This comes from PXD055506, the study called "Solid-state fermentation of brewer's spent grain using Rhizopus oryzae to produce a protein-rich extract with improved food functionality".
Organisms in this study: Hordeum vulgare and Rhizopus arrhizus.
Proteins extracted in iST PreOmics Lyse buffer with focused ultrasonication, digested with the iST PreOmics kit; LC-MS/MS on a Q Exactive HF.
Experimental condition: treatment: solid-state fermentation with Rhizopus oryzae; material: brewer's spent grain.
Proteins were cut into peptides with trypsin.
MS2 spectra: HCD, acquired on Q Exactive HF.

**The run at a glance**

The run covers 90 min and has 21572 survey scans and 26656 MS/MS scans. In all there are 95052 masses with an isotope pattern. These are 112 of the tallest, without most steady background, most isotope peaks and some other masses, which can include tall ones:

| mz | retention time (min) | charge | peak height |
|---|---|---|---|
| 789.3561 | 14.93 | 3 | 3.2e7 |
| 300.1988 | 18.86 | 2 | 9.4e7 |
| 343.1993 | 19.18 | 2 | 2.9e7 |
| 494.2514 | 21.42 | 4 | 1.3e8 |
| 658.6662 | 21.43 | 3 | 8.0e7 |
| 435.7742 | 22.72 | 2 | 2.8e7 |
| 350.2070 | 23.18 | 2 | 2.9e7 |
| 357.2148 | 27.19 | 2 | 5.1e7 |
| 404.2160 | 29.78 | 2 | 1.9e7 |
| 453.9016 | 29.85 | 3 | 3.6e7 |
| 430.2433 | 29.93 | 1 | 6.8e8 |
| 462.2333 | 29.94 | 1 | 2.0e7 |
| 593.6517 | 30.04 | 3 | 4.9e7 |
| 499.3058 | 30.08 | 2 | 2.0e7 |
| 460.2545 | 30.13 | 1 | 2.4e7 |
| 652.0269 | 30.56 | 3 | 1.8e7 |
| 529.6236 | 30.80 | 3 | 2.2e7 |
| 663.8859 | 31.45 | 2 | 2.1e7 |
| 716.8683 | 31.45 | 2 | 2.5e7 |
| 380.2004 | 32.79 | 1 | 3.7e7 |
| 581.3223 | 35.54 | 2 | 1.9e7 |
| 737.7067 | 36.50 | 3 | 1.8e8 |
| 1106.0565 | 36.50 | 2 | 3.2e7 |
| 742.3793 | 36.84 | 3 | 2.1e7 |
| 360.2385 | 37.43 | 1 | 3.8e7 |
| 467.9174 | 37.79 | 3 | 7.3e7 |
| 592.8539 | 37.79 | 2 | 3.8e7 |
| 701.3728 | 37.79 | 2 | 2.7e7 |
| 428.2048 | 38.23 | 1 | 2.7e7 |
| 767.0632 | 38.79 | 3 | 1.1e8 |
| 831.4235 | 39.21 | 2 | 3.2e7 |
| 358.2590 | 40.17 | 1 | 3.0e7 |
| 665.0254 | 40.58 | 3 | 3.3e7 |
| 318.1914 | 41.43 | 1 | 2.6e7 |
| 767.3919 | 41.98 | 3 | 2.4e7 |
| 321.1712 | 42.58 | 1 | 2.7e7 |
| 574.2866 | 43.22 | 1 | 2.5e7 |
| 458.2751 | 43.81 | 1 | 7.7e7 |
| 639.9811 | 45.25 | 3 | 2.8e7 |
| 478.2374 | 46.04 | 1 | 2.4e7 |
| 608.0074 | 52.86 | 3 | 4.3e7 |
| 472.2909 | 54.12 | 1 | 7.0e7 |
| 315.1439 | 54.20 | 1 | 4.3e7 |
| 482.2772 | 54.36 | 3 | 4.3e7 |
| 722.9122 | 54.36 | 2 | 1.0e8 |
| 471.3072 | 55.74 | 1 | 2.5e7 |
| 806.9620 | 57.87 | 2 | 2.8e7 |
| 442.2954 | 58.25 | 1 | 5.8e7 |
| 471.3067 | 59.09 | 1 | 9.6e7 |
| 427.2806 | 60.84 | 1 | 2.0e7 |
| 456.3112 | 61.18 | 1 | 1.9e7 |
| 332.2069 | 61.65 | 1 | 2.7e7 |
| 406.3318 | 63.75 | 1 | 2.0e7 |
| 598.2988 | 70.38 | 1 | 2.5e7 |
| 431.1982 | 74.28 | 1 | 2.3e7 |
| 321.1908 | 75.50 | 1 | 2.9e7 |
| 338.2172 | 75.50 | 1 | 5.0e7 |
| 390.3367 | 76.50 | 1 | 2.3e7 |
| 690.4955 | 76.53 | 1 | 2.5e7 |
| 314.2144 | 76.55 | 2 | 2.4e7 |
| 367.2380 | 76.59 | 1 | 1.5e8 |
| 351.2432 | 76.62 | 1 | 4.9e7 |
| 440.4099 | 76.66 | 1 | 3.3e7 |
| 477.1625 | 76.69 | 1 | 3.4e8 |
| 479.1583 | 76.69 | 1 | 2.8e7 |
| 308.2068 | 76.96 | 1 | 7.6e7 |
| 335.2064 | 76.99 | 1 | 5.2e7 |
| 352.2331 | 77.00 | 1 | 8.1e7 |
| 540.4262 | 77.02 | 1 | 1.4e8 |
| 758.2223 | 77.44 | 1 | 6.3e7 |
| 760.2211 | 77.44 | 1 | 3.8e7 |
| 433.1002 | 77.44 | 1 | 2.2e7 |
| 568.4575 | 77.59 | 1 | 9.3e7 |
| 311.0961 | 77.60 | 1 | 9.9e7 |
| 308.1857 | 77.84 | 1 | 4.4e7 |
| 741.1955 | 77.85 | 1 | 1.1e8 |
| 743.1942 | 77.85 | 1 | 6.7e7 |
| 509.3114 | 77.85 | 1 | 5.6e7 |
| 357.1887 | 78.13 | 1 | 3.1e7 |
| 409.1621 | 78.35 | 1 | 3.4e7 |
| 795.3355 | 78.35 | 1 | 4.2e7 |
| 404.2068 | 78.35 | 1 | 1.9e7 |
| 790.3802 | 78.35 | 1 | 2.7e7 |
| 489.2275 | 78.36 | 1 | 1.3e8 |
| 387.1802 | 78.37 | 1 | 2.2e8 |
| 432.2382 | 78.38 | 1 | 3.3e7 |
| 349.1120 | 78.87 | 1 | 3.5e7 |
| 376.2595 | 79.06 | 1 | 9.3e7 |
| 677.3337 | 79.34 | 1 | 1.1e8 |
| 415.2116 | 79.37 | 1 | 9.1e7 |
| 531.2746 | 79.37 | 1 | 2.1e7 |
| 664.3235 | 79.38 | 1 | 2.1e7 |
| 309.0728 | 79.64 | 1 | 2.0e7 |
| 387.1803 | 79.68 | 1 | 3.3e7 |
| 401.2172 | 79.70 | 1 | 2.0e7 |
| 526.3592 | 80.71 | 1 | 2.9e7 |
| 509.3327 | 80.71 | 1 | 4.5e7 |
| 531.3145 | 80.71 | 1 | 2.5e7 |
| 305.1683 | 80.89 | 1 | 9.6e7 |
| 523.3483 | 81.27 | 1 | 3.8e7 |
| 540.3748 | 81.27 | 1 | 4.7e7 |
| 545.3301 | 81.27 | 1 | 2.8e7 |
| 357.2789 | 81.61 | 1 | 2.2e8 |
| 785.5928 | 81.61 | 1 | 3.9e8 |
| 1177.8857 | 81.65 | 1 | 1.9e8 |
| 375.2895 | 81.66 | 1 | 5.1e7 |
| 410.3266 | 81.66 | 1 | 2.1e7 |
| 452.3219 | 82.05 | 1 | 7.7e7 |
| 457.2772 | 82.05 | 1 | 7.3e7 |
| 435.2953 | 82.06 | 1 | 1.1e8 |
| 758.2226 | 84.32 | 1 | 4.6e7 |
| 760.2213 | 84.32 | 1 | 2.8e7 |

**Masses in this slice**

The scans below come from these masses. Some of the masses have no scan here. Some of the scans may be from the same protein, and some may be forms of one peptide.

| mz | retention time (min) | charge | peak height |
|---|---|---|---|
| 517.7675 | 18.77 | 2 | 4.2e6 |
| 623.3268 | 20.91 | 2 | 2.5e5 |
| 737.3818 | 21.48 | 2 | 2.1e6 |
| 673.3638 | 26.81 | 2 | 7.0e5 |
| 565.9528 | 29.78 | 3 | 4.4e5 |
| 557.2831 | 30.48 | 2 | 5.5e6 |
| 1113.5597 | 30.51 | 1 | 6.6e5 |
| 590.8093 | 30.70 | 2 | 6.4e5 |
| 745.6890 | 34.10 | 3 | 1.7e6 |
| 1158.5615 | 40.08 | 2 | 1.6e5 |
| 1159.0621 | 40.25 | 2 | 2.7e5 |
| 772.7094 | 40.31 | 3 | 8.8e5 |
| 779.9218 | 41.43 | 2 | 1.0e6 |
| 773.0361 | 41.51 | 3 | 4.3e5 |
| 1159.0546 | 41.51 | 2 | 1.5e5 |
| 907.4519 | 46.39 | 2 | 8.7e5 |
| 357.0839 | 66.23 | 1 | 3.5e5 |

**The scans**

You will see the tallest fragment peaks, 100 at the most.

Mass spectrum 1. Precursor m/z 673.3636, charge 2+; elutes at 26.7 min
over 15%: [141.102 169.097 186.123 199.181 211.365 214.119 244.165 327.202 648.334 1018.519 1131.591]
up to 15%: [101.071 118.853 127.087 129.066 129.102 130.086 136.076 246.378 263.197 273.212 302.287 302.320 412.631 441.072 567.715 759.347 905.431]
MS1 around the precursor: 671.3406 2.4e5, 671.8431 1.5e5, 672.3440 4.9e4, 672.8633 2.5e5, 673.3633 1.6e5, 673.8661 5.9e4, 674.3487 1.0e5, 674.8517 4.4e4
Matched peaks:
101.071 → immonium Q
129.102 → y1-H2O
130.086 → y1-NH3
136.076 → immonium Y
186.123 → a2
214.119 → b2
244.165 → y2
327.202 → b3
648.334 → y6
905.431 → y8
1018.519 → y9
1131.591 → y10
Likeliest peptide: NVLIEQPYGSPK as its M+1 isotope
Est. probability: 90%
Other contenders: nothing close
Protein: Uncharacterized protein (G6F51_000161, A0A9P7CI23)

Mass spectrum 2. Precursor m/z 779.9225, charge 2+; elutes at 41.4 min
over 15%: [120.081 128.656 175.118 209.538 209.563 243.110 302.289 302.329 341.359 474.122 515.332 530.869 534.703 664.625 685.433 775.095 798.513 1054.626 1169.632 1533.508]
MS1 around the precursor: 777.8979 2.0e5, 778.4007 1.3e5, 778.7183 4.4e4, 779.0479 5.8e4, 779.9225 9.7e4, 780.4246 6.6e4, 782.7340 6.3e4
Matched peaks:
120.081 → immonium F
175.118 → y1
243.110 → b3
515.332 → y4
685.433 → y6
798.513 → y7
1054.626 → y9
Likeliest peptide: GANFDQQLGINIIR
Est. probability: 90%
Other contenders: nothing close
Protein: Uncharacterized protein (G6F51_000161, A0A9P7CI23)

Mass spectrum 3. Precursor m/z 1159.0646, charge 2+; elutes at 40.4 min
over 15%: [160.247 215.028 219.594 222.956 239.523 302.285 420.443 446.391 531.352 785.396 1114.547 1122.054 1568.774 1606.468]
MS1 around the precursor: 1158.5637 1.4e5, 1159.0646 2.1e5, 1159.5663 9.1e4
Matched peaks:
785.396 → y8
1114.547 → y11
1568.774 → y15
Likeliest peptide: VTEGM[Oxidation]DVVQNIESLGSPNGTPR as its M+1 isotope
Est. probability: 60%
Other contenders: nothing close
Protein: Peptidyl-prolyl cis-trans isomerase (G6F51_005332, A0A0S1TLZ7), if the peptide is right

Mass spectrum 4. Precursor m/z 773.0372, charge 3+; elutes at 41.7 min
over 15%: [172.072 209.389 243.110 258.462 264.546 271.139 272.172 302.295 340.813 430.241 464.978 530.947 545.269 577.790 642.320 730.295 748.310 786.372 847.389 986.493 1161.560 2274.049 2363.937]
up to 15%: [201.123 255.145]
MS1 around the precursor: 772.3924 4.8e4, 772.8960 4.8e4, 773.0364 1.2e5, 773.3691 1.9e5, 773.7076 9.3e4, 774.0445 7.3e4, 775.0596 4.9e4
Matched peaks:
201.123 → b2
243.110 → int QN
255.145 → y2-NH3
272.172 → y2
430.241 → y4
545.269 → y5
642.320 → y6
748.310 → b7
786.372 → y8
847.389 → b8
986.493 → y10
Likeliest peptide: VTEGM[Oxidation]DVVQNIESLGSPN[Deamidated]GTPR
Est. probability: 90%
Other contenders: nothing close
Protein: Peptidyl-prolyl cis-trans isomerase (G6F51_005332, A0A0S1TLZ7)

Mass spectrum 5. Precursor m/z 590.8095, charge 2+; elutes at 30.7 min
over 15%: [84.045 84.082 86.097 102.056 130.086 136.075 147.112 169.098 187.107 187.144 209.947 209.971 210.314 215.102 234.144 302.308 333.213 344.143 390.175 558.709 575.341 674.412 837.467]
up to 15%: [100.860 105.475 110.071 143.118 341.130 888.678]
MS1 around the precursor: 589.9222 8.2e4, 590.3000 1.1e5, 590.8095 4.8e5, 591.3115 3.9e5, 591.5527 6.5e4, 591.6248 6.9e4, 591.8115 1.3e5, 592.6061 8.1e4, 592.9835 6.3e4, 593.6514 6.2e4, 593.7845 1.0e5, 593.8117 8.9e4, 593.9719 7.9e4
Matched peaks:
84.045 → immonium E-H2O
84.082 → immonium K-NH3
86.097 → immonium L/I
102.056 → immonium E
130.086 → y1-NH3
136.075 → immonium Y
147.112 → y1
187.107 → a2
215.102 → b2
234.144 → y2
333.213 → y3
344.143 → b3
575.341 → y5
674.412 → y6
837.467 → y7
Likeliest peptide: VDEYVELVSK
Est. probability: 99%
Other contenders: nothing close
Protein: NIPSNAP domain-containing protein (G6F64_004624, A0A9P7BU65)

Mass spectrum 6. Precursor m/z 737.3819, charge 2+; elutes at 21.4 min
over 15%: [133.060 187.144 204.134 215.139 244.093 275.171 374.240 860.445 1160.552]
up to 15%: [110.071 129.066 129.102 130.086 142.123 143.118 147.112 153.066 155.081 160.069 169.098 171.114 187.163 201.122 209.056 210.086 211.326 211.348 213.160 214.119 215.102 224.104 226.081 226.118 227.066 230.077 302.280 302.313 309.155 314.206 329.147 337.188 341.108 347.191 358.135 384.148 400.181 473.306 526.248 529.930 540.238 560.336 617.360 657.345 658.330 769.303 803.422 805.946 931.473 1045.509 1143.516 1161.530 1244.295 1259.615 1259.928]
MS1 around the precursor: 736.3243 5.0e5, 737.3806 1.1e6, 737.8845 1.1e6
Matched peaks:
129.066 → int AG
129.102 → y1-H2O
130.086 → y1-NH3
143.118 → int VA-CO
147.112 → y1
171.114 → int VA
187.144 → a2
204.134 → y2
213.160 → int IV
215.102 → int VD
215.139 → b2
226.081 → int GGE-H2O
230.077 → int DN
244.093 → int GGE
275.171 → y3
314.206 → b3
329.147 → int VDN
358.135 → int DNAG
374.240 → y4
400.181 → int VDNA
473.306 → y5
526.248 → b5-NH3
560.336 → y6
617.360 → y7
803.422 → y9
860.445 → y10
931.473 → y11
1045.509 → y12
1143.516 → y13-NH3
1160.552 → y13
1259.615 → y14
Likeliest peptide: TIVDNAGGEGSVVAGK
Est. probability: 99%
Other contenders: nothing close
Protein: Uncharacterized protein (G6F51_000161, A0A9P7CI23)

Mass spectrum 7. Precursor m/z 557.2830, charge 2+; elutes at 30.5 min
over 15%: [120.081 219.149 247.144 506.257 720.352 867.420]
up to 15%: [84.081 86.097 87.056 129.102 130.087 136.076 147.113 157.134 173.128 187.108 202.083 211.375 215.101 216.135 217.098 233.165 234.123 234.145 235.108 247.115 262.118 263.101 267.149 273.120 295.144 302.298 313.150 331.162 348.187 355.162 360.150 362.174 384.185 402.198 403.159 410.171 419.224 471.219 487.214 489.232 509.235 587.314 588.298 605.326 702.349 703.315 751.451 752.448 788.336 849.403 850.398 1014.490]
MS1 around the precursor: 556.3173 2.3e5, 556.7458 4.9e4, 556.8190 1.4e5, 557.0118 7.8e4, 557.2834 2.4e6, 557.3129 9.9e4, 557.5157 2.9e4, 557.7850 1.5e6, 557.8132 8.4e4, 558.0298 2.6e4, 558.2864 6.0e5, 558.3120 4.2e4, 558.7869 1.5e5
Matched peaks:
84.081 → immonium K-NH3
87.056 → immonium N
120.081 → immonium F
129.102 → y1-H2O
130.087 → y1-NH3
147.113 → y1
187.108 → int VS
202.083 → int NS
215.101 → int DV
216.135 → y2-H2O
219.149 → a2
234.145 → y2
235.108 → int FD-CO
247.144 → b2
263.101 → int FD
267.149 → int FF-CO
273.120 → int SAN
295.144 → int FF
331.162 → y3-NH3
348.187 → y3
360.150 → int SANS
362.174 → int FDV
402.198 → y4-NH3
410.171 → int FFD
419.224 → y4
489.232 → y5-NH3
506.257 → y5
509.235 → b4
587.314 → y6-H2O
588.298 → y6-NH3
605.326 → y6
720.352 → y7
849.403 → y8-H2O
850.398 → y8-NH3
867.420 → y8
1014.490 → y9
Likeliest peptide: VFFDVSANSK
Est. probability: 99%
Other contenders: nothing close
Protein: Peptidyl-prolyl cis-trans isomerase (G6F51_005332, A0A0S1TLZ7)

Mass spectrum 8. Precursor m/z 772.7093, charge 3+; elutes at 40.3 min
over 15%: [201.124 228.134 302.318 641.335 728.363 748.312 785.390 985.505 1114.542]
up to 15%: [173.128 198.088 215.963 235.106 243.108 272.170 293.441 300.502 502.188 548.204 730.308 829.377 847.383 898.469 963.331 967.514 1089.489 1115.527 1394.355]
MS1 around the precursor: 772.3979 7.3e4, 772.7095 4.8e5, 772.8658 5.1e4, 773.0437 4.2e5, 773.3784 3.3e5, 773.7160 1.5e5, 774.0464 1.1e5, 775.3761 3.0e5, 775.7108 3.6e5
Against scan 4, the neutral mass is about 0.98 Da lighter. Shared peaks include that scan's b2, b7, b8 and y2. Moved by the same mass: that scan's y6 to 641.335, y8 to 785.390, y10 to 985.505.
Matched peaks:
173.128 → a2
201.124 → b2
228.134 → int VQ
243.108 → int QN
272.170 → y2
641.335 → y6
728.363 → y7
730.308 → b7-H2O
748.312 → b7
785.390 → y8
829.377 → b8-H2O
847.383 → b8
898.469 → y9
985.505 → y10
1089.489 → b10
1114.542 → y11
Likeliest peptide: VTEGM[Oxidation]DVVQNIESLGSPNGTPR
Est. probability: 99%
Other contenders: nothing close
Protein: Peptidyl-prolyl cis-trans isomerase (G6F51_005332, A0A0S1TLZ7)

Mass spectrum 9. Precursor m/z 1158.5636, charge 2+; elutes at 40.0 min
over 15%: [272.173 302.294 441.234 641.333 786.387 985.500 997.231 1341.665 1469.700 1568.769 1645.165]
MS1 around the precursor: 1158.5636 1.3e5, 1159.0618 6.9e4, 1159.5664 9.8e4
Same neutral mass as scan 8, at another charge and at about the same time. Recurring here: that scan's y2, y6 and y10.
Matched peaks:
272.173 → y2
641.333 → y6
985.500 → y10
1341.665 → y13
Likeliest peptide: VTEGM[Oxidation]DVVQNIESLGSPNGTPR
Est. probability: 60%
Other contenders: nothing close
Protein: Peptidyl-prolyl cis-trans isomerase (G6F51_005332, A0A0S1TLZ7), if the peptide is right

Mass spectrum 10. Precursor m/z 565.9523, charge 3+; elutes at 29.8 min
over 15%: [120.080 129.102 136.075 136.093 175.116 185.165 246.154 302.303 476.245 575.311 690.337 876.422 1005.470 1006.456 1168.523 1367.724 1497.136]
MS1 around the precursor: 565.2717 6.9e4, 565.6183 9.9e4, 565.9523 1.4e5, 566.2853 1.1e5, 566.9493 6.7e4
Matched peaks:
136.075 → immonium Y
175.116 → y1
185.165 → a2
246.154 → y2
476.245 → y4
575.311 → y5
690.337 → y6
876.422 → y7
1005.470 → y8
1168.523 → y9
Likeliest peptide: VLADKYEWDVTEAR as its M+1 isotope
Est. probability: 99%
Other contenders: nothing close
Protein: Elongation factor 2 (G6F64_012982, A0A9P6WW72)

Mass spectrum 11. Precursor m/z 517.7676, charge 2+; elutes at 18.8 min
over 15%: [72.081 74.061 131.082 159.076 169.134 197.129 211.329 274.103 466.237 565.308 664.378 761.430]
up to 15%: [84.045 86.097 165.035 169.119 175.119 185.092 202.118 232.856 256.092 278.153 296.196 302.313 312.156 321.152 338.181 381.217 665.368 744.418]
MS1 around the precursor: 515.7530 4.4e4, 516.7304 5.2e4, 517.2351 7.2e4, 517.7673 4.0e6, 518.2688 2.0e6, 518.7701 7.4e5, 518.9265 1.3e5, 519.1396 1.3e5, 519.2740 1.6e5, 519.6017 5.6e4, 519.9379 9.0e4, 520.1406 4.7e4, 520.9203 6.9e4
Matched peaks:
72.081 → immonium V
74.061 → a1
84.045 → immonium Q-NH3
131.082 → a2
159.076 → b2
169.134 → int PV-CO
175.119 → y1
197.129 → int PV
256.092 → b3-H2O
274.103 → b3
296.196 → int PVV
312.156 → int DPV
321.152 → y2-NH3
338.181 → y2
381.217 → y6²⁺
466.237 → y3
565.308 → y4
664.378 → y5
761.430 → y6
Likeliest peptide: TGDPVVQYR
Est. probability: 99%
Other contenders: nothing close
Protein: Elongation factor 2 (G6F64_012982, A0A9P6WW72)

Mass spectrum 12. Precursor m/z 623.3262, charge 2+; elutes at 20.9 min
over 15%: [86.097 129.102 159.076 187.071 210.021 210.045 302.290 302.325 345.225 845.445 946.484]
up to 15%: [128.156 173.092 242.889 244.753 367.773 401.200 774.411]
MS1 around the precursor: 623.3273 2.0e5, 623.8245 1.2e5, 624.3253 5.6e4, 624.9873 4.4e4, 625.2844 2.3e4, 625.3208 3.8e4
Matched peaks:
86.097 → immonium L/I
129.102 → y1-H2O
159.076 → a2
173.092 → int TA
187.071 → b2
401.200 → b4
774.411 → y7
845.445 → y8
946.484 → y9
Likeliest peptide: DALTAANSNLQK
Est. probability: 90%
Other contenders: nothing close
Protein: NADH dehydrogenase [ubiquinone] iron-sulfur protein 5 (G6F64_000840, A0A9P6XJE2)

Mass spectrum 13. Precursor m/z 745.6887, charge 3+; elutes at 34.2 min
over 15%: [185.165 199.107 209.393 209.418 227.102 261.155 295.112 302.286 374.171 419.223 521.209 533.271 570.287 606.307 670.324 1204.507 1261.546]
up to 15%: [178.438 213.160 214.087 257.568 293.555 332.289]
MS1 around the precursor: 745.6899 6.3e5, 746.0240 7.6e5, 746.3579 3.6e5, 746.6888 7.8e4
Matched peaks:
185.165 → a2
213.160 → b2
261.155 → y3
374.171 → int PEF
419.223 → y5
533.271 → y6
670.324 → y7
1261.546 → y13
Likeliest peptide: VIPEFM[Oxidation]LQGGDFTNHNGTGGK
Est. probability: 90%
Other contenders: nothing close
Protein: Peptidyl-prolyl cis-trans isomerase (G6F51_005332, A0A0S1TLZ7)

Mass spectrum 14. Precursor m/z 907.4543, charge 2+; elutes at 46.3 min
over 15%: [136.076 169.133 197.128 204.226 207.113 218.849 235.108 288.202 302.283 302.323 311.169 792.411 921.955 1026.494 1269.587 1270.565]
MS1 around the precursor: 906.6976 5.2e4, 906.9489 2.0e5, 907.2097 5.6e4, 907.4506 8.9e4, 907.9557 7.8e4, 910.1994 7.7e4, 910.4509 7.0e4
Matched peaks:
136.076 → immonium Y
169.133 → int PV-CO
197.128 → int PV
207.113 → a2
235.108 → b2
288.202 → y2
311.169 → int PVN
1026.494 → y9
1269.587 → y11
Likeliest peptide: AYLPVNESFGFNADLR as its M+1 isotope
Est. probability: 90%
Other contenders: nothing close
Protein: Elongation factor 2 (G6F64_012982, A0A9P6WW72)

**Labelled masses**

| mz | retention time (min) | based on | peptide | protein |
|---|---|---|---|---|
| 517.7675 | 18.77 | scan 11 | TGDPVVQYR | Elongation factor 2 (A0A9P6WW72) |
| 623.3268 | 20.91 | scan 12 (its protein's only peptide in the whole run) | DALTAANSNLQK | NADH dehydrogenase [ubiquinone] iron-sulfur protein 5 (A0A9P6XJE2) (rests on one peptide) |
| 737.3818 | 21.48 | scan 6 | TIVDNAGGEGSVVAGK | Uncharacterized protein (A0A9P7CI23) |
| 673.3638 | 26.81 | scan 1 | NVLIEQPYGSPK as its M+1 isotope | Uncharacterized protein (A0A9P7CI23) |
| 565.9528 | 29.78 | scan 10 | VLADKYEWDVTEAR as its M+1 isotope | Elongation factor 2 (A0A9P6WW72) |
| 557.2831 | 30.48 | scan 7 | VFFDVSANSK | Peptidyl-prolyl cis-trans isomerase (A0A0S1TLZ7) |
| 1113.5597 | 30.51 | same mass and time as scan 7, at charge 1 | VFFDVSANSK | Peptidyl-prolyl cis-trans isomerase (A0A0S1TLZ7) |
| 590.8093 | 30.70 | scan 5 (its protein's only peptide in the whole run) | VDEYVELVSK | NIPSNAP domain-containing protein (A0A9P7BU65) (rests on one peptide) |
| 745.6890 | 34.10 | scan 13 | VIPEFM[Oxidation]LQGGDFTNHNGTGGK | Peptidyl-prolyl cis-trans isomerase (A0A0S1TLZ7) |
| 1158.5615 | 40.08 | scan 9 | VTEGM[Oxidation]DVVQNIESLGSPNGTPR (uncertain) | Peptidyl-prolyl cis-trans isomerase (A0A0S1TLZ7), if the peptide is right |
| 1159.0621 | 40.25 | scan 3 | VTEGM[Oxidation]DVVQNIESLGSPNGTPR as its M+1 isotope (uncertain) | Peptidyl-prolyl cis-trans isomerase (A0A0S1TLZ7), if the peptide is right |
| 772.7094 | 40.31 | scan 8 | VTEGM[Oxidation]DVVQNIESLGSPNGTPR | Peptidyl-prolyl cis-trans isomerase (A0A0S1TLZ7) |
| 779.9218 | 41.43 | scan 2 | GANFDQQLGINIIR | Uncharacterized protein (A0A9P7CI23) |
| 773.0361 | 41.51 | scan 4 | VTEGM[Oxidation]DVVQNIESLGSPN[Deamidated]GTPR | Peptidyl-prolyl cis-trans isomerase (A0A0S1TLZ7) |
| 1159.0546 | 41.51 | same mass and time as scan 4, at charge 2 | VTEGM[Oxidation]DVVQNIESLGSPN[Deamidated]GTPR | Peptidyl-prolyl cis-trans isomerase (A0A0S1TLZ7) |
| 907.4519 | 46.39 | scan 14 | AYLPVNESFGFNADLR as its M+1 isotope | Elongation factor 2 (A0A9P6WW72) |
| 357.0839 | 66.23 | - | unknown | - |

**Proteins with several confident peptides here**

- Scans 1, 2 and 6: 3 peptides of Uncharacterized protein (G6F51_000161, A0A9P7CI23). These scans cover residues 59-70, 454-467 and 476-491 of its 572 residues.
- Scans 4, 7, 8 and 13: 3 peptides of Peptidyl-prolyl cis-trans isomerase (G6F51_005332, A0A0S1TLZ7). These scans cover residues 6-15, 56-76 and 132-153 of its 164 residues. Scans 3 and 9 may belong here too.
- Scans 10, 11 and 14: 3 peptides of Elongation factor 2 (G6F64_012982, A0A9P6WW72). These scans cover residues 148-156, 210-223 and 362-377 of its 390 residues.